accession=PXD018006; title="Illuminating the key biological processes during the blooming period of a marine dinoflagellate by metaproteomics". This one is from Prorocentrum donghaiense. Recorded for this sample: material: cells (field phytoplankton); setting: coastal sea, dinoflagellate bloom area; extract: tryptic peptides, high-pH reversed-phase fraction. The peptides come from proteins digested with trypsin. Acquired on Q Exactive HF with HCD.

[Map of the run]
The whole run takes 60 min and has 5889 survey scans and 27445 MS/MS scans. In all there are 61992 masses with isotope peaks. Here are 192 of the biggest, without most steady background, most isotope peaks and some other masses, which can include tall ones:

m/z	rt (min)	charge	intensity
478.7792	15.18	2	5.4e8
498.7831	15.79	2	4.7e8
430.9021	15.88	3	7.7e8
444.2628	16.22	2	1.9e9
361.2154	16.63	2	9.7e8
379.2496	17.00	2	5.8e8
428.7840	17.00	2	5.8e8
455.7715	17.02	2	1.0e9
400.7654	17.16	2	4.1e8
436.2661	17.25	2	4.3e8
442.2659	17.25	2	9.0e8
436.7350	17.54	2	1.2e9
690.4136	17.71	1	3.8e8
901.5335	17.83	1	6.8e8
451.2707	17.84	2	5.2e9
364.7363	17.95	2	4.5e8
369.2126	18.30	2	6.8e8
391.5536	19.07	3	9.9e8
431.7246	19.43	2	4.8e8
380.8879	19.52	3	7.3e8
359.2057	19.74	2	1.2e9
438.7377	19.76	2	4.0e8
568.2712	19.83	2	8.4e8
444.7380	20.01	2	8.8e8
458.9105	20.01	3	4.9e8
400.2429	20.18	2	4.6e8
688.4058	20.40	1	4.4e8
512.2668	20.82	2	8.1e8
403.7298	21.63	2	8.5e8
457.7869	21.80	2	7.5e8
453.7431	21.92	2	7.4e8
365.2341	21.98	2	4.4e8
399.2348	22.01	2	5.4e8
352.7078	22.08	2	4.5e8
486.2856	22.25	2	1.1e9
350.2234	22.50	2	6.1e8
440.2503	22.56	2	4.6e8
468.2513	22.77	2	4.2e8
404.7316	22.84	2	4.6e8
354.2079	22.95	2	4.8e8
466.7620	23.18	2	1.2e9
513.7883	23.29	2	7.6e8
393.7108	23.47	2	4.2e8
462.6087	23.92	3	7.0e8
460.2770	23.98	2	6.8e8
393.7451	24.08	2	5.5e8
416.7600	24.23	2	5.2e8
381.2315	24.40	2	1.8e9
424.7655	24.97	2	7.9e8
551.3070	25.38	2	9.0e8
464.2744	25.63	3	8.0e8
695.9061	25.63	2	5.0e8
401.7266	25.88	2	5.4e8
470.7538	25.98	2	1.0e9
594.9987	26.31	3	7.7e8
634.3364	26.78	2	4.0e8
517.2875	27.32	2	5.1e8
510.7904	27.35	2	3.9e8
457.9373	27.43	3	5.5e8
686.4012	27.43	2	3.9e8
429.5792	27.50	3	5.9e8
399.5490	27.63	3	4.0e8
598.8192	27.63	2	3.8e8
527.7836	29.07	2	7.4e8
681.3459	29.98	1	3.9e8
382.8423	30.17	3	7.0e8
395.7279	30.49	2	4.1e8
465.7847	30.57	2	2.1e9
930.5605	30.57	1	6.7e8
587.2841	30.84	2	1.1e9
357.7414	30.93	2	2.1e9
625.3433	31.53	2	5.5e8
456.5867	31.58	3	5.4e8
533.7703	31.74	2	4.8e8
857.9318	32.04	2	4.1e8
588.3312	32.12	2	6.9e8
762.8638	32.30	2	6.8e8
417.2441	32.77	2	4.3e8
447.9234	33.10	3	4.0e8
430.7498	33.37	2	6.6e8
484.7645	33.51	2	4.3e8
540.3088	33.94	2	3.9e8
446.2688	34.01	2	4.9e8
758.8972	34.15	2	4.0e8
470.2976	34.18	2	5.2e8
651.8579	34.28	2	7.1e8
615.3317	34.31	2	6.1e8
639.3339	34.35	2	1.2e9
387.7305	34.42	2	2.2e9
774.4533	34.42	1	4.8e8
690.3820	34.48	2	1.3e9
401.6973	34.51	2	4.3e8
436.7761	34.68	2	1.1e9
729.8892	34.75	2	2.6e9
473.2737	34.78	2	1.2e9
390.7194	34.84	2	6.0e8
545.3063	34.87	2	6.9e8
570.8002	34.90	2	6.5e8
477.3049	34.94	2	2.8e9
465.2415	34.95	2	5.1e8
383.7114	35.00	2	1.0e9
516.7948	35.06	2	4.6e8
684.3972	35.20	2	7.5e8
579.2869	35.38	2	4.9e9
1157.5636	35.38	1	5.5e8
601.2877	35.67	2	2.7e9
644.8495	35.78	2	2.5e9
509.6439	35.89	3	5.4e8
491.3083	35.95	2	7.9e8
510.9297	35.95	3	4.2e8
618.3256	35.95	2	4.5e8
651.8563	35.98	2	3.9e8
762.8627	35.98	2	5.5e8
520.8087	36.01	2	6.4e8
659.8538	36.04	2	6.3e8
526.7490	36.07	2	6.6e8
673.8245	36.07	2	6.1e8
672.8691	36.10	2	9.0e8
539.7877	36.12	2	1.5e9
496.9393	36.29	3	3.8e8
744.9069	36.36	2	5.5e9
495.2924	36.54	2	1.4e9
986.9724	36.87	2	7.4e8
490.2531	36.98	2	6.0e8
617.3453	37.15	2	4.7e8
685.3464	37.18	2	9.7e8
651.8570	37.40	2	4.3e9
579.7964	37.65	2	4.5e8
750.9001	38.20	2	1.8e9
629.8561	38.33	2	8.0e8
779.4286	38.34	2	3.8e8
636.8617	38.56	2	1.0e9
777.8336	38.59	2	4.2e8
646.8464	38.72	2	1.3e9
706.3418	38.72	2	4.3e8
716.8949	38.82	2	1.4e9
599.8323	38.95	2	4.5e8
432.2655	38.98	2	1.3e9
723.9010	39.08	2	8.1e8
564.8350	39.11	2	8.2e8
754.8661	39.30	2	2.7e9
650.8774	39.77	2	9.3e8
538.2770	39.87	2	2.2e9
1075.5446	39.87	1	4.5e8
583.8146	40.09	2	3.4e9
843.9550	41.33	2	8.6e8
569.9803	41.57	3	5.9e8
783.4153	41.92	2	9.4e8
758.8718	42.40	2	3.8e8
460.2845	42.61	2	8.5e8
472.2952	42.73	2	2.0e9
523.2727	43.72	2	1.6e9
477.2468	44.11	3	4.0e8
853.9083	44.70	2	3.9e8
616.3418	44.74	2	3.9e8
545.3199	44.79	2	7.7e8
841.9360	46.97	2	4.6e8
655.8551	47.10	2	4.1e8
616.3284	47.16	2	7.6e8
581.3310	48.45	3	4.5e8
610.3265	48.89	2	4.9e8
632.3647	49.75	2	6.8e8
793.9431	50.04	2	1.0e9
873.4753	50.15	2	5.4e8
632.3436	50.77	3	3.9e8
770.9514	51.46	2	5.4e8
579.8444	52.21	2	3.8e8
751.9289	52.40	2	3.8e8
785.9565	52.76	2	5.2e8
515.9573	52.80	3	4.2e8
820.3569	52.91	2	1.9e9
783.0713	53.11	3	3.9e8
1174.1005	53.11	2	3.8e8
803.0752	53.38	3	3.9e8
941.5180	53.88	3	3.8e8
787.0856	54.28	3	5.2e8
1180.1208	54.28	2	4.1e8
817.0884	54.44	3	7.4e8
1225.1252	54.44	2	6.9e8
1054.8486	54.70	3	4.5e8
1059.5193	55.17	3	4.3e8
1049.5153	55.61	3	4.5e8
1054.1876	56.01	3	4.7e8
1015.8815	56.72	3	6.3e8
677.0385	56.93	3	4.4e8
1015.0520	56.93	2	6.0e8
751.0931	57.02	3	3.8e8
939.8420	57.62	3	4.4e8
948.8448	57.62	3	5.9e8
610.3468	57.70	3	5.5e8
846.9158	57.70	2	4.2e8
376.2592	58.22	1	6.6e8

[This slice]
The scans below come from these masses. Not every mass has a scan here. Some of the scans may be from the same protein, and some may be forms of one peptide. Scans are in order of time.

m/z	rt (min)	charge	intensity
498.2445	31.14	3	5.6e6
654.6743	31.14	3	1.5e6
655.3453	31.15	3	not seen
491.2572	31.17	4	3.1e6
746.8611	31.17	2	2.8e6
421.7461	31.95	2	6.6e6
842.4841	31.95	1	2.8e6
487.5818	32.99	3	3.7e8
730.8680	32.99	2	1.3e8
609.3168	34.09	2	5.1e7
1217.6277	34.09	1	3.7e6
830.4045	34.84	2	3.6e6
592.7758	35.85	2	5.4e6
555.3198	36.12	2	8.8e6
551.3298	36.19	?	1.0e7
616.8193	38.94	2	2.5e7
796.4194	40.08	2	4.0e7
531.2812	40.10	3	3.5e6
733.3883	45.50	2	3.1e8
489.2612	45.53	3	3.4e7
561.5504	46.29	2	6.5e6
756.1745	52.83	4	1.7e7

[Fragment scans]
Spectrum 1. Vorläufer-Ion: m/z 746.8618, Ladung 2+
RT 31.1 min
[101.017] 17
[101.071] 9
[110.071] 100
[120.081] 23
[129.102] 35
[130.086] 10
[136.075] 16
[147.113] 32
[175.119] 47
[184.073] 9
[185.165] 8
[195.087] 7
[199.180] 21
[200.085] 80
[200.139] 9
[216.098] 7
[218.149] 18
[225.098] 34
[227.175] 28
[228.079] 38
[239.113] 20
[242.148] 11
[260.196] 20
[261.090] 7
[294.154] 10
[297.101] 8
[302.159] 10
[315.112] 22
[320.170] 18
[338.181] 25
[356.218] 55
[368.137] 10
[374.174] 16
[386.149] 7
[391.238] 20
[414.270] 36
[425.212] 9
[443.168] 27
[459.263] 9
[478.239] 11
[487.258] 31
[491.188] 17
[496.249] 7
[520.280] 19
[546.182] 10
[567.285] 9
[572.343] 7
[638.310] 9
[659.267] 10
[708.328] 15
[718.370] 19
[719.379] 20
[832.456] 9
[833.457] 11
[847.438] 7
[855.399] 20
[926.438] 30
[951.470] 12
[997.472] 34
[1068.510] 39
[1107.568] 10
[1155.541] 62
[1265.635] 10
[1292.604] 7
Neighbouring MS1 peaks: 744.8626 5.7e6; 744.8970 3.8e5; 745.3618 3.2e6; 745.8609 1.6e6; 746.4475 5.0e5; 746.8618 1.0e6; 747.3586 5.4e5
Labelled peaks: y1 175.119, y5 708.328, y6 855.399, y7 926.438, y8 997.472, y9 1068.510, y10 1155.541, y11 1292.604, b3 338.181, b4 425.212, b5 496.249, b6 567.285, y3-NH3 491.188, b3-H2O 320.170, b5-H2O 478.239, immonium H 110.071, immonium F 120.081
Shortlist:
#1 VTHSAAAFTVW(diox)DR (prob. 85%)
Source protein: GS catalytic domain-containing protein (PCOR1329_LOCUS14137, A0ABN9QTQ1, Prorocentrum cordatum)

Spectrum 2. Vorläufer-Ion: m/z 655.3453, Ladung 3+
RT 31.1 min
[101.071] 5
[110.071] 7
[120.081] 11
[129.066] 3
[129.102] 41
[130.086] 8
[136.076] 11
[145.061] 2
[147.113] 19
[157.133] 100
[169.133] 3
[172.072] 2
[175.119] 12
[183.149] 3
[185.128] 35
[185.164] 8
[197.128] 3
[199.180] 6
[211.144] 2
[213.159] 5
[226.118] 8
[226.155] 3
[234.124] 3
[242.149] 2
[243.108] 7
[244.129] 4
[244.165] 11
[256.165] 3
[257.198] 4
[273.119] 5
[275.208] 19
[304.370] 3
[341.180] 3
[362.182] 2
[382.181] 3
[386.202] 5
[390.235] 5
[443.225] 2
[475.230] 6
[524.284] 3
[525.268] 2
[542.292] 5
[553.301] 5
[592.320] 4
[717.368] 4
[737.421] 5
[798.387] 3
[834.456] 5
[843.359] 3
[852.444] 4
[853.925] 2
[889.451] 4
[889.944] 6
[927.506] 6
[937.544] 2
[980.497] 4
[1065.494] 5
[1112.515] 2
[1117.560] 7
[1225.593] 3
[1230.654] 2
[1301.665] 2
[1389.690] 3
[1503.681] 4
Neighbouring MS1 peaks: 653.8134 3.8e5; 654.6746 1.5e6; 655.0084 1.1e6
Labelled peaks: y1 147.113, y2 275.208, y3 390.235, y4 553.301, y6 737.421, y7 852.444, y8 980.497, y9 1117.560, y10 1230.654, y11 1301.665, y15²⁺ 853.925, y16²⁺ 889.451, b2 185.128, b3 256.165, b12 1225.593, y1-H2O 129.102, y1-NH3 130.086, y2-H2O 257.198, a2 157.133, internal AG 129.066, internal GN 172.072, internal IAG 242.149, internal AGN 243.108, internal DK 244.129, immonium Q 101.071, immonium H 110.071, immonium F 120.081, immonium Y 136.076
Shortlist:
#1 AIAGNFSALHQDALYDKK picked at isotope +2 (prob. 99%)
Source protein: Uncharacterized protein (PCOR1329_LOCUS33550, A0ABN9SXL7, Prorocentrum cordatum)

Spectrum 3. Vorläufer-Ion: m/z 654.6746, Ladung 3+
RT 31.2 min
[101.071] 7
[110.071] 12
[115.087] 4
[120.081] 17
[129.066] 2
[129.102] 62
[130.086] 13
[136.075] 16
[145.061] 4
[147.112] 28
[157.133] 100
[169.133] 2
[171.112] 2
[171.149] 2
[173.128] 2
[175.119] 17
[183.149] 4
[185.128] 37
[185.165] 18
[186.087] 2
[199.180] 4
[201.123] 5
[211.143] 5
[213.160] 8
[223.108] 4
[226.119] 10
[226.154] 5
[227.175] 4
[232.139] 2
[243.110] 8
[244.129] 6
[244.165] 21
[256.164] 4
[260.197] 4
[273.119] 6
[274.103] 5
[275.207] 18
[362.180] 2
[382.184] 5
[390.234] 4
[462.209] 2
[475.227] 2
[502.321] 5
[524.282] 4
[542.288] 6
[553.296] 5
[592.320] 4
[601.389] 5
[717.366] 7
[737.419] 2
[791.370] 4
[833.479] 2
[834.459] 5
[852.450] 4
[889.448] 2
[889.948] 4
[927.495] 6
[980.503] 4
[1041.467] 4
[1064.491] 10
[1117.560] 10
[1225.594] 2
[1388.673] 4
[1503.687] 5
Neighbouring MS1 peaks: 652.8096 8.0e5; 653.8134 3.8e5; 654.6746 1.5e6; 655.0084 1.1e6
Labelled peaks: y1 147.112, y2 275.207, y3 390.234, y4 553.296, y6 737.419, y7 852.450, y8 980.503, y9 1117.560, y16²⁺ 889.448, b2 185.128, b3 256.164, b12 1225.594, y1-H2O 129.102, y1-NH3 130.086, a2 157.133, internal AG 129.066, internal AGN 243.110, internal DK 244.129, immonium Q 101.071, immonium H 110.071, immonium F 120.081, immonium Y 136.075, y16²⁺ isotope 889.948
Shortlist:
#1 AIAGNFSALHQDALYDKK (prob. 99%)
Source protein: Uncharacterized protein (PCOR1329_LOCUS33550, A0ABN9SXL7, Prorocentrum cordatum)

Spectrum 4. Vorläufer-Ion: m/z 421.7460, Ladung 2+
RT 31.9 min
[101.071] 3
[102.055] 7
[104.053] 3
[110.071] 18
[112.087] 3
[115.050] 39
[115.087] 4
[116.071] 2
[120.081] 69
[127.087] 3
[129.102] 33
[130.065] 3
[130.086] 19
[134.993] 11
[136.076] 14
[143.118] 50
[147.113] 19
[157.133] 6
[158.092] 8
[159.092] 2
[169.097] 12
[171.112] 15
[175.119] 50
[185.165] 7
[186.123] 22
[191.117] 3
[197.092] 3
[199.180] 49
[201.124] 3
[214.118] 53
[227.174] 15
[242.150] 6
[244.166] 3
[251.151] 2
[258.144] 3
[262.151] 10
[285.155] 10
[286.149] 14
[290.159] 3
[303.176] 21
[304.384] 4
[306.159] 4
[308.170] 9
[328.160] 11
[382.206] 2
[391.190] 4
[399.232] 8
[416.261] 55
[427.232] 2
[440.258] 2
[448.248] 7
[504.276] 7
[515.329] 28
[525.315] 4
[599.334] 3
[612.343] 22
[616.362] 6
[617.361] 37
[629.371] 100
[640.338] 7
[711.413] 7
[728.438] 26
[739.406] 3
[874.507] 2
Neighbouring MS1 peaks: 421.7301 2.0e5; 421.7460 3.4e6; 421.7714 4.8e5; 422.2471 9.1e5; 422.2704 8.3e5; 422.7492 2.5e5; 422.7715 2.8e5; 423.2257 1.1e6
Labelled peaks: y1 175.119, y2 303.176, y3 416.261, y4 515.329, y5 629.371, y6 728.438, b1 115.050, b2 214.118, b3 328.160, b4 427.232, y1-NH3 158.092, y2-NH3 286.149, y3-NH3 399.232, y5-NH3 612.343, y6-NH3 711.413, a2 186.123, internal LQ 242.150, immonium Q 101.071, immonium R-NH3 112.087
Shortlist:
#1 (carb)-AVNVLQR (prob. 85%)
Source protein: Uncharacterized protein (PCOR1329_LOCUS79978, A0ABN9XYE4, Prorocentrum cordatum)

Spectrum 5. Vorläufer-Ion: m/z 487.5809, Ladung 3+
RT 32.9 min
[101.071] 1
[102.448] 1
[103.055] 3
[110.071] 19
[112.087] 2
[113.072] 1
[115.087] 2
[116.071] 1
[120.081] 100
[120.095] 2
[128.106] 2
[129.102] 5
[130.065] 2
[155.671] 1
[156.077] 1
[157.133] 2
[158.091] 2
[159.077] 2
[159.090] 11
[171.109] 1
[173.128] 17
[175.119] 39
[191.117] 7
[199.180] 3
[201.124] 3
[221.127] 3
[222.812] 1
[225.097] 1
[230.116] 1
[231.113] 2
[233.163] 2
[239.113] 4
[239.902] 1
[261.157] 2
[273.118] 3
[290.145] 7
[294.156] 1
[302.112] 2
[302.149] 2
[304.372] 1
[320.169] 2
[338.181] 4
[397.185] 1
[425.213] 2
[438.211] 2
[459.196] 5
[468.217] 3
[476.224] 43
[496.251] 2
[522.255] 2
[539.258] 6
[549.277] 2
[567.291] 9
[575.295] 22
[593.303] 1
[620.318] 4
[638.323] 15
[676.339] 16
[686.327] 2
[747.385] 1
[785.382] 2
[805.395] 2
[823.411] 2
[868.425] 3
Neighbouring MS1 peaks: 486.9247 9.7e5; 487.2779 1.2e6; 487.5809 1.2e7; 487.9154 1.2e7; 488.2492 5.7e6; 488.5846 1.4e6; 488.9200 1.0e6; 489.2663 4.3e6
Compared with scan 1, this peptide measures about 31.99 Da lighter. Recurring here: that scan's b3, b4, b5, b6 and y1. Shifted by that mass: that scan's y5 to 676.339, y6 to 823.411.
Labelled peaks: y1 175.119, y2 290.145, y3 476.224, y4 575.295, y5 676.339, y6 823.411, b2 201.124, b3 338.181, b4 425.213, b5 496.251, b6 567.291, b7 638.323, y1-NH3 158.091, y2-NH3 273.118, y3-NH3 459.196, y6-H2O 805.395, b3-H2O 320.169, b6-H2O 549.277, b7-H2O 620.318, b9-H2O 868.425, a2 173.128, internal SA 159.077, internal HS 225.097, internal TH 239.113, internal WD 302.112, internal THSA 397.185, immonium H 110.071, immonium R-NH3 112.087, immonium F 120.081, immonium W 159.090
Shortlist:
#1 VTHSAAAFTVWDR (prob. 99%)
Source protein: GS catalytic domain-containing protein (PCOR1329_LOCUS14137, A0ABN9QTQ1, Prorocentrum cordatum)

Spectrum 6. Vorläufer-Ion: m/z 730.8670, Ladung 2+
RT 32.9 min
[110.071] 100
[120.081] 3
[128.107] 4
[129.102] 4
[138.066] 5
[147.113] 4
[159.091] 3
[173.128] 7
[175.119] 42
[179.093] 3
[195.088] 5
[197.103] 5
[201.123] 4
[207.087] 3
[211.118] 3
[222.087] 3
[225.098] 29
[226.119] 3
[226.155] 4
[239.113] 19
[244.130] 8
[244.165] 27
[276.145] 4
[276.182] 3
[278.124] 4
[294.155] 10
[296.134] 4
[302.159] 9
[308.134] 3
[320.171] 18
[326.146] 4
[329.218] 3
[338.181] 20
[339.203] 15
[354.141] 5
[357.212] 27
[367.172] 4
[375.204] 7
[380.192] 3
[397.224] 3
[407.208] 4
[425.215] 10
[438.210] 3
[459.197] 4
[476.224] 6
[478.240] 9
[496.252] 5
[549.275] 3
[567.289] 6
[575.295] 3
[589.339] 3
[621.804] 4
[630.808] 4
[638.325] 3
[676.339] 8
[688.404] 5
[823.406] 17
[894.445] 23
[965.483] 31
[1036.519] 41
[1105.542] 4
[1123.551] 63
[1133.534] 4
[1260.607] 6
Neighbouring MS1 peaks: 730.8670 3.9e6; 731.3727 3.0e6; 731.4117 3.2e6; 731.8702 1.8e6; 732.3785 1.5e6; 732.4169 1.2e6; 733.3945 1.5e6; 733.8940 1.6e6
Same neutral mass as scan 5, in a different charge state and at about the same time. Shared peaks include scan 5's b5, b6, b7, y1, y3, y4, y5 and y6.
Labelled peaks: y1 175.119, y3 476.224, y4 575.295, y5 676.339, y6 823.406, y7 894.445, y8 965.483, y9 1036.519, y10 1123.551, y11 1260.607, y11²⁺ 630.808, b2 201.123, b3 338.181, b4 425.215, b5 496.252, b6 567.289, b7 638.325, y3-NH3 459.197, y10-H2O 1105.542, y11-H2O²⁺ 621.804, b3-H2O 320.171, b5-H2O 478.240, b6-H2O 549.275, a2 173.128, internal HS-CO 197.103, internal HS-H2O 207.087, internal TH-CO 211.118, internal HS 225.098, internal TH 239.113, internal HSA-H2O 278.124, internal HSA 296.134, internal THS-H2O 308.134, internal THS 326.146, internal HSAA 367.172, immonium H 110.071, immonium F 120.081, immonium W 159.091
Shortlist:
#1 VTHSAAAFTVWDR (prob. 99%)
Source protein: GS catalytic domain-containing protein (PCOR1329_LOCUS14137, A0ABN9QTQ1, Prorocentrum cordatum)

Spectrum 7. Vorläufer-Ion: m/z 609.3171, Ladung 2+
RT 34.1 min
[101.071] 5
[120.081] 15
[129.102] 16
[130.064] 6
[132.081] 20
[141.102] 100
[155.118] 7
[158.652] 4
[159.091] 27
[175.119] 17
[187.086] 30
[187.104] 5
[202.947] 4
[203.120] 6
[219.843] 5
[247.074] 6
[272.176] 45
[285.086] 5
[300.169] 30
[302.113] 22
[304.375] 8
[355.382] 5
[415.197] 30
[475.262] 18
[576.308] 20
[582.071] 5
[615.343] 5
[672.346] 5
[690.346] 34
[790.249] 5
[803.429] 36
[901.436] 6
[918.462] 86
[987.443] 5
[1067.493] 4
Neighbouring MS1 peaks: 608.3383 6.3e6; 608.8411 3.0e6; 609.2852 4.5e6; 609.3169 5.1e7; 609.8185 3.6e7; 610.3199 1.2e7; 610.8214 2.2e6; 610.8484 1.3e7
Labelled peaks: y1 175.119, y5 475.262, y6 576.308, y7 690.346, y8 803.429, y9 918.462, b2 300.169, b3 415.197, y7-H2O 672.346, y9-NH3 901.436, a2 272.176, internal WD 302.113, immonium W 159.091
Shortlist:
#1 LWDLNTGATAR (prob. 99%)
Source protein: a variant or close relative of Guanine nucleotide-binding protein subunit beta-like protein (PCOR1329_LOCUS7488, A0ABN9Q397, Prorocentrum cordatum)

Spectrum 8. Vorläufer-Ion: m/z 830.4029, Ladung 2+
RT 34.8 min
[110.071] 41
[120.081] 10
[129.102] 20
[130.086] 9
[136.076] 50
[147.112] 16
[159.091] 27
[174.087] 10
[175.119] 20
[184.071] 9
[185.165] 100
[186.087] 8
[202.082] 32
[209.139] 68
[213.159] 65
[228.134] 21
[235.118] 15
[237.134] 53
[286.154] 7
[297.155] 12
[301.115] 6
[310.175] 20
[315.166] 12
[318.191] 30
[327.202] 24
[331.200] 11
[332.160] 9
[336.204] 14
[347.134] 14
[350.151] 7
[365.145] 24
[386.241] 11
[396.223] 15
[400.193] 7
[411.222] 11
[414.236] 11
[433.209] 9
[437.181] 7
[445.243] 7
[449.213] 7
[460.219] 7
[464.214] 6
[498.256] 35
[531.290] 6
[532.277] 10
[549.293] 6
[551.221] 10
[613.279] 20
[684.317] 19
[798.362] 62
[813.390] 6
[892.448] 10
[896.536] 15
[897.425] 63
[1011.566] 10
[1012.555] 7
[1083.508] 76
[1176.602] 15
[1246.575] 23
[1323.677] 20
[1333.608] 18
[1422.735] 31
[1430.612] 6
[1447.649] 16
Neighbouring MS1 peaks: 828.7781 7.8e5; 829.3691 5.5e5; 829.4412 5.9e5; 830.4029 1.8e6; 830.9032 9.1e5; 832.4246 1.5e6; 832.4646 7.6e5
Labelled peaks: y1 147.112, y2 310.175, y3 411.222, y4 498.256, y5 613.279, y6 684.317, y7 798.362, y8 897.425, y8²⁺ 449.213, y9 1083.508, y10 1246.575, y11 1333.608, y12 1447.649, b2 213.159, b3 327.202, b4 414.236, y1-H2O 129.102, y1-NH3 130.086, y12-NH3 1430.612, b4-H2O 396.223, a2 185.165, a4 386.241, internal NS-CO 174.087, internal NS-H2O 184.071, internal NA 186.087, internal NS 202.082, internal LN 228.134, internal WV 286.154, internal LNS-H2O 297.155, internal NAD 301.115, internal LNS 315.166, internal NSY-H2O 347.134, internal YW 350.151, internal NSY 365.145, internal SYW 437.181, internal NSYW 551.221, immonium Y 136.076, immonium W 159.091
Shortlist:
#1 VLNSYWVNADSTYK (prob. 99%)
Source protein: Ribosomal protein L15 (PMIC02512_LOCUS3184, A0A7S2X6H2, Prorocentrum micans)

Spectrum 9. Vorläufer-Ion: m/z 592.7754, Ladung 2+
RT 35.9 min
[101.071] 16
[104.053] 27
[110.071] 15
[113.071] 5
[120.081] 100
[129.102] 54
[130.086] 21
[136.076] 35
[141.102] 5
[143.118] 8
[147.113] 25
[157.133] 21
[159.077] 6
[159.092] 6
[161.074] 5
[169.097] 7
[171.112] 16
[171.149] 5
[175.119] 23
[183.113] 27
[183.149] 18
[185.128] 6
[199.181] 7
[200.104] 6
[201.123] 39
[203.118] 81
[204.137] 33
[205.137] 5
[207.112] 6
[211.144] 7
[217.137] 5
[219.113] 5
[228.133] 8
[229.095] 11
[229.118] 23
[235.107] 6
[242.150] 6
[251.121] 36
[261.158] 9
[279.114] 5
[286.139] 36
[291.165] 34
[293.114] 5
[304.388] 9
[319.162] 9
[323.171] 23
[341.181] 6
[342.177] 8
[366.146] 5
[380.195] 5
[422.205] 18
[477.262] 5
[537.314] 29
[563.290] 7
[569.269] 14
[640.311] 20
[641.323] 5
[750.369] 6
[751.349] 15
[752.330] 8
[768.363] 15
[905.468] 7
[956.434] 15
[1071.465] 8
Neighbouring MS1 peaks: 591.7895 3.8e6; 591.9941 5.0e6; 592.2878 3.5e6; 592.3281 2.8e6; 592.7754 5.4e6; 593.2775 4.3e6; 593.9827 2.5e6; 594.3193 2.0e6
Labelled peaks: y1 147.113, y2 204.137, y3 291.165, y4 422.205, y5 569.269, y6 640.311, y7 768.363, y9 956.434, y10 1071.465, b2 229.118, b3 286.139, y1-H2O 129.102, y1-NH3 130.086, y7-H2O 750.369, y7-NH3 751.349, a2 201.123, internal QA 200.104, internal AF 219.113, internal FM-CO 251.121, internal FM 279.114, internal FMS 366.146, immonium Q 101.071, immonium M 104.053, immonium F 120.081
Shortlist:
#1 LDGMQAFMSGK (prob. 99%)
Source protein: SCP2 domain-containing protein (PCOR1329_LOCUS80537, A0ABN9Y0G0, Prorocentrum cordatum)

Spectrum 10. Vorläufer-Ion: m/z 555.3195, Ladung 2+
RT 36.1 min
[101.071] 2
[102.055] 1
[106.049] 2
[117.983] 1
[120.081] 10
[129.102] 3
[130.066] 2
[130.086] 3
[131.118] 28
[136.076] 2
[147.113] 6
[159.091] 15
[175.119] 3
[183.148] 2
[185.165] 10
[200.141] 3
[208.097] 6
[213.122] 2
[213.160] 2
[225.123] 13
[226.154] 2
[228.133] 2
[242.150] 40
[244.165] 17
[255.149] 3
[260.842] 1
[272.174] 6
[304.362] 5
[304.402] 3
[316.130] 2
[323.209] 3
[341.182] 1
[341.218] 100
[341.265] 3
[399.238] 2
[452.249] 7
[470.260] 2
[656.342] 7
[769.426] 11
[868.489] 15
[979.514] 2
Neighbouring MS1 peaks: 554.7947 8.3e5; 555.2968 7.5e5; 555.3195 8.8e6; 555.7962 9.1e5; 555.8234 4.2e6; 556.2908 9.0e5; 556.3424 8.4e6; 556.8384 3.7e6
Labelled peaks: y1 147.113, y2 244.165, y4 470.260, y5 656.342, y7 868.489, b2 242.150, b3 341.218, b6 769.426, y1-H2O 129.102, y1-NH3 130.086, y2-H2O 226.154, y4-H2O 452.249, y8-NH3 979.514, b2-NH3 225.123, b3-H2O 323.209, internal VI-CO 185.165, internal QV-CO 200.141, internal VI 213.160, internal QV 228.133, internal WE 316.130, internal VIW 399.238, immonium Q 101.071, immonium E 102.055, immonium W 159.091
Shortlist:
#1 IQVIWEPPK (prob. 99%)
Source protein: Fibronectin type-III domain-containing protein (PCOR1329_LOCUS82778, A0ABN9YAN5, Prorocentrum cordatum)

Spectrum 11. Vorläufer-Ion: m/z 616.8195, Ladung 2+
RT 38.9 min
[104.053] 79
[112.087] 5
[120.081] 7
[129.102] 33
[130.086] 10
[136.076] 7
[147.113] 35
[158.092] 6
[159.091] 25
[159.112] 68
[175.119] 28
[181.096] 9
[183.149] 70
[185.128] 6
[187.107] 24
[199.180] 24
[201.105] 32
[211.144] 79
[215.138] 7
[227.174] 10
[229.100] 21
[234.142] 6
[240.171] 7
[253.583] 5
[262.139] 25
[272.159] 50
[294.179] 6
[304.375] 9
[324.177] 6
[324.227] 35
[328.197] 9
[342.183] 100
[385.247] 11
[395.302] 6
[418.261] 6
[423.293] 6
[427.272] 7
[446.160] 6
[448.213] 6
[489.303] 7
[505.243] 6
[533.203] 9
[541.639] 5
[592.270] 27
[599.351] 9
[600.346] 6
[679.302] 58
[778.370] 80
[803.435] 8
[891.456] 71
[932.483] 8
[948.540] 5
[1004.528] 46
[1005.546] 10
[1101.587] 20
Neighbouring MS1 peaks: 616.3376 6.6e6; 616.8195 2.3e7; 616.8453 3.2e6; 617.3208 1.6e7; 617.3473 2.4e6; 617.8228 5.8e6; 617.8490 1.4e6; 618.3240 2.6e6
Labelled peaks: -
Shortlist: unidentified

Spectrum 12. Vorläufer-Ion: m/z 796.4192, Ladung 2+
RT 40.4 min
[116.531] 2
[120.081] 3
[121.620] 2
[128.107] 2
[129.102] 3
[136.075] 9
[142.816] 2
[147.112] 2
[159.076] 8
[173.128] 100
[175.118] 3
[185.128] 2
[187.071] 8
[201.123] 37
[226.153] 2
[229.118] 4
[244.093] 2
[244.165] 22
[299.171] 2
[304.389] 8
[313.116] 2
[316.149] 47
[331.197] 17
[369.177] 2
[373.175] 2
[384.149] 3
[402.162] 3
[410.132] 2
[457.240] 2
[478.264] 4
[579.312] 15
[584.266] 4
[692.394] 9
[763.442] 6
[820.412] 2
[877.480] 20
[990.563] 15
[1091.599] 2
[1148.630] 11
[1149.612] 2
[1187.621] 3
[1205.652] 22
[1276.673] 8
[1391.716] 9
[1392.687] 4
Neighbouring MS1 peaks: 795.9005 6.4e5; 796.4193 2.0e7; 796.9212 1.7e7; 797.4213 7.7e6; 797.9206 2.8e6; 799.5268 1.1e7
Labelled peaks: y1 147.112, y2 244.165, y3 331.197, y4 478.264, y5 579.312, y6 692.394, y7 763.442, y8 877.480, y9 990.563, y10 1091.599, y11 1148.630, y12 1205.652, y14 1391.716, b2 201.123, b3 316.149, y1-H2O 129.102, y2-H2O 226.153, b4-H2O 369.177, b7-H2O 584.266, a2 173.128, internal GT 159.076, internal AL 185.128, internal DA 187.071, internal LD 229.118, internal DAG 244.093, internal INA 299.171, immonium F 120.081
Shortlist:
#1 SLDAGGTINALTFSPK (prob. 99%)
Source protein: Guanine nucleotide-binding protein subunit beta-like protein (PCOR1329_LOCUS7488, A0ABN9Q397, Prorocentrum cordatum)

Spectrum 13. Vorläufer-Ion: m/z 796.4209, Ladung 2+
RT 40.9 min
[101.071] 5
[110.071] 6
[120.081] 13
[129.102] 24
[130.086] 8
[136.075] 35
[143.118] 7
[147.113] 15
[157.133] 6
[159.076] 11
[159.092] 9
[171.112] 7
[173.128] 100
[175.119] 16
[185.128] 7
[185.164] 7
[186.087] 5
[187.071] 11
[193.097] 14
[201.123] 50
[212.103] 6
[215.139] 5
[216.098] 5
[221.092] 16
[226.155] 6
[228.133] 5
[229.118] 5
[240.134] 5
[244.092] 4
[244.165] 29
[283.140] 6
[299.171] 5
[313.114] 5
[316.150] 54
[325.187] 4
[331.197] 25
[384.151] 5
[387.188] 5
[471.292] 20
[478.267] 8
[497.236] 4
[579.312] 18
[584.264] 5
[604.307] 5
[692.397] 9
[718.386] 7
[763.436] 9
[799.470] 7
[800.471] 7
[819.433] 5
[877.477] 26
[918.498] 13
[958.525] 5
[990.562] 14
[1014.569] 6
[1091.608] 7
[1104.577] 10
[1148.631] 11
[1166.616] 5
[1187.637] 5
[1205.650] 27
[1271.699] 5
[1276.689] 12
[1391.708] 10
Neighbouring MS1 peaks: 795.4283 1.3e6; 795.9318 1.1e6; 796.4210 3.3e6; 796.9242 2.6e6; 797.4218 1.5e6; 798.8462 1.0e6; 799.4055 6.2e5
The same precursor as scan 12. Recurring here: scan 12's y6, y7, y8, y9, y10, y11, y12 and y14.
Labelled peaks: y1 147.113, y2 244.165, y3 331.197, y4 478.267, y5 579.312, y6 692.397, y7 763.436, y8 877.477, y9 990.562, y10 1091.608, y11 1148.631, y12 1205.650, y13 1276.689, y14 1391.708, b2 201.123, b3 316.150, b4 387.188, y1-H2O 129.102, y1-NH3 130.086, y2-H2O 226.155, y12-H2O 1187.637, b7-H2O 584.264, a2 173.128, internal AL-CO 157.133, internal GT 159.076, internal AL 185.128, internal NA 186.087, internal DA 187.071, internal TI 215.139, internal GGT 216.098, internal IN 228.133, internal LD 229.118, internal DAG 244.092, internal INA 299.171, immonium F 120.081
Shortlist:
#1 SLDAGGTINALTFSPK (prob. 99%)
Source protein: Guanine nucleotide-binding protein subunit beta-like protein (PCOR1329_LOCUS7488, A0ABN9Q397, Prorocentrum cordatum)

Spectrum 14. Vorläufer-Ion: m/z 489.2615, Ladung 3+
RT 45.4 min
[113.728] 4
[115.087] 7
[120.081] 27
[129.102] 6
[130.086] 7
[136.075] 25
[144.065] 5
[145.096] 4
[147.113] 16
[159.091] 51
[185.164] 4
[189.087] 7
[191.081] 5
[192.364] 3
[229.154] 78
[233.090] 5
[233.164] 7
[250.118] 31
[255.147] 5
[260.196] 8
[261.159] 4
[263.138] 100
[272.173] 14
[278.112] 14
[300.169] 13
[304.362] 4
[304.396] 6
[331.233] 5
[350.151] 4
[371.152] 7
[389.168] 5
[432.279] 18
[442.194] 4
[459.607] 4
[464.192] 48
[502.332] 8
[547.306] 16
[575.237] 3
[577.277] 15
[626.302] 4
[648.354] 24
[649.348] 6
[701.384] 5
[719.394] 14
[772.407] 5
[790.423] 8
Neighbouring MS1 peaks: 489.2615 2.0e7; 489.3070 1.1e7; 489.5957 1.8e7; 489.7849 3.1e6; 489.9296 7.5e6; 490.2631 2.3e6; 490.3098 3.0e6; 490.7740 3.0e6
Labelled peaks: y1 147.113, y2 260.196, y3 331.233, y4 432.279, y5 547.306, y6 648.354, y7 719.394, y8 790.423, b2 278.112, b3 464.192, b4 577.277, y1-H2O 129.102, y1-NH3 130.086, y7-H2O 701.384, y8-H2O 772.407, a2 250.118, internal WL-CO 272.173, internal WL 300.169, internal YW 350.151, internal ATDT 389.168, immonium Y 136.075, immonium W 159.091
Shortlist:
#1 NYWLVAATDTAIK (prob. 99%)
Source protein: Guanine nucleotide-binding protein subunit beta-like protein (PCOR1329_LOCUS7488, A0ABN9Q397, Prorocentrum cordatum)

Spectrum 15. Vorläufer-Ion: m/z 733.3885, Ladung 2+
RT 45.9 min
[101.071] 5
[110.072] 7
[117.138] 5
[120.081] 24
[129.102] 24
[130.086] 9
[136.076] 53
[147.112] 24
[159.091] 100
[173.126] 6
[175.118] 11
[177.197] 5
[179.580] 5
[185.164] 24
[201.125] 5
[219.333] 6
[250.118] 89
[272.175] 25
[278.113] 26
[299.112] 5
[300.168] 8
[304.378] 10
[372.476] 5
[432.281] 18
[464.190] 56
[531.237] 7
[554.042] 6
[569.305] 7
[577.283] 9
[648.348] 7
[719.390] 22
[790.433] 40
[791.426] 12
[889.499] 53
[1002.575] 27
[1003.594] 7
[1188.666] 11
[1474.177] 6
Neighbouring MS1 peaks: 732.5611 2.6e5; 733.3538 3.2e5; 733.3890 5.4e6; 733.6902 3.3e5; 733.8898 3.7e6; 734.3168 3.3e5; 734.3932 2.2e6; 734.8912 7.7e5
Same neutral mass as scan 14, in a different charge state and at about the same time. Recurring here: that scan's b2, b3, b4, y1, y4, y6, y7 and y8.
Labelled peaks: y1 147.112, y4 432.281, y6 648.348, y7 719.390, y8 790.433, y9 889.499, y10 1002.575, y11 1188.666, b2 278.113, b3 464.190, b4 577.283, y1-H2O 129.102, y1-NH3 130.086, a2 250.118, internal WL-CO 272.175, internal WL 300.168, immonium Y 136.076, immonium W 159.091
Shortlist:
#1 NYWLVAATDTAIK (prob. 99%)
Source protein: Guanine nucleotide-binding protein subunit beta-like protein (PCOR1329_LOCUS7488, A0ABN9Q397, Prorocentrum cordatum)

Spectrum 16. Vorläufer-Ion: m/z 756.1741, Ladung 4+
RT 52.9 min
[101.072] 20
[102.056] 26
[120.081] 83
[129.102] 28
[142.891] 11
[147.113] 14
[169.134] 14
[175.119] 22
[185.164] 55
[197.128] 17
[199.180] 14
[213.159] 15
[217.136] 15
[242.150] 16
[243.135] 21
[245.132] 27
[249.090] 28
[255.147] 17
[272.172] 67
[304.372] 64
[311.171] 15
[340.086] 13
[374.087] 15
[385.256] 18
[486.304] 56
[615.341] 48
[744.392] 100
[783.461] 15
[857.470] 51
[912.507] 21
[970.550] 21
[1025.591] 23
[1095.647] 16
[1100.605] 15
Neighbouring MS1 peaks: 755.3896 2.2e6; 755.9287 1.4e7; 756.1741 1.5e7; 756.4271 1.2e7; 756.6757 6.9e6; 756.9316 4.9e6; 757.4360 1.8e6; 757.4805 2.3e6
Labelled peaks: y1 175.119, y2 272.172, y3 385.256, y4 486.304, y5 615.341, y6 744.392, y7 857.470, y8 970.550, b10 1095.647, y2-NH3 255.147, b3-NH3 311.171, internal PV-CO 169.134, internal PV 197.128, internal QI 242.150, internal LE 243.135, immonium Q 101.072, immonium E 102.056, immonium F 120.081
Shortlist:
#1 KAQIALDNKLPVNFQQLELIEETLPR picked at isotope +1 (prob. 70%)
#2 KAQIALDNKLPVN(deam)FQQLELIEETLPR (prob. 10%)
A deamidated peptide is hard to tell from a heavier isotope of the unmodified one.
Source protein: Uncharacterized protein (PCOR1329_LOCUS33550, A0ABN9SXL7, Prorocentrum cordatum), if the peptide is right

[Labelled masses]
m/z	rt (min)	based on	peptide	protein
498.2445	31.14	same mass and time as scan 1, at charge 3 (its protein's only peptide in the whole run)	VTHSAAAFTVW(diox)DR	GS catalytic domain-containing protein (A0ABN9QTQ1) (rests on one peptide)
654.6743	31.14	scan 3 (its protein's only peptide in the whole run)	AIAGNFSALHQDALYDKK	Uncharacterized protein (A0ABN9SXL7) (rests on one peptide)
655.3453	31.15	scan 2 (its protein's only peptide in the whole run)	AIAGNFSALHQDALYDKK picked at isotope +2	Uncharacterized protein (A0ABN9SXL7) (rests on one peptide)
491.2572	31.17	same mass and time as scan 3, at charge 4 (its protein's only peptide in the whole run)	AIAGNFSALHQDALYDKK	Uncharacterized protein (A0ABN9SXL7) (rests on one peptide)
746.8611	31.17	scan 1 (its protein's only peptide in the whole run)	VTHSAAAFTVW(diox)DR	GS catalytic domain-containing protein (A0ABN9QTQ1) (rests on one peptide)
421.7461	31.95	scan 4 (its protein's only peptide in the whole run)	(carb)-AVNVLQR	Uncharacterized protein (A0ABN9XYE4) (rests on one peptide)
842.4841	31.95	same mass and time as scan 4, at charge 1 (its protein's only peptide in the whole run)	(carb)-AVNVLQR	Uncharacterized protein (A0ABN9XYE4) (rests on one peptide)
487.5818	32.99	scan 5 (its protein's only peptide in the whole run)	VTHSAAAFTVWDR	GS catalytic domain-containing protein (A0ABN9QTQ1) (rests on one peptide)
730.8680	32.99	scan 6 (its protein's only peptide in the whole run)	VTHSAAAFTVWDR	GS catalytic domain-containing protein (A0ABN9QTQ1) (rests on one peptide)
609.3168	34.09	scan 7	LWDLNTGATAR	a variant or close relative of Guanine nucleotide-binding protein subunit beta-like protein (A0ABN9Q397)
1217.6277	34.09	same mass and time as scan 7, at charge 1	LWDLNTGATAR	a variant or close relative of Guanine nucleotide-binding protein subunit beta-like protein (A0ABN9Q397)
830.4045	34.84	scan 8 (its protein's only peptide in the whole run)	VLNSYWVNADSTYK	Ribosomal protein L15 (A0A7S2X6H2) (rests on one peptide)
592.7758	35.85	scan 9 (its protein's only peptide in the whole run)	LDGMQAFMSGK	SCP2 domain-containing protein (A0ABN9Y0G0) (rests on one peptide)
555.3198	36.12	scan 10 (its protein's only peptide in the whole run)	IQVIWEPPK	Fibronectin type-III domain-containing protein (A0ABN9YAN5) (rests on one peptide)
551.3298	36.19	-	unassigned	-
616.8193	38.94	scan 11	unassigned	-
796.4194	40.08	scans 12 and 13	SLDAGGTINALTFSPK	Guanine nucleotide-binding protein subunit beta-like protein (A0ABN9Q397)
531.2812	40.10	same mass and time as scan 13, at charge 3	SLDAGGTINALTFSPK	Guanine nucleotide-binding protein subunit beta-like protein (A0ABN9Q397)
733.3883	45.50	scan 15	NYWLVAATDTAIK	Guanine nucleotide-binding protein subunit beta-like protein (A0ABN9Q397)
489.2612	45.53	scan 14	NYWLVAATDTAIK	Guanine nucleotide-binding protein subunit beta-like protein (A0ABN9Q397)
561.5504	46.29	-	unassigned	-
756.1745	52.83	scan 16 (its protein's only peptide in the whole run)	KAQIALDNKLPVNFQQLELIEETLPR picked at isotope +1 (uncertain)	Uncharacterized protein (A0ABN9SXL7), if the peptide is right (rests on one peptide)

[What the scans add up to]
- Scans 7, 12, 13, 14 and 15: 3 peptides of Guanine nucleotide-binding protein subunit beta-like protein (PCOR1329_LOCUS7488, A0ABN9Q397, Prorocentrum cordatum) or of its close relatives.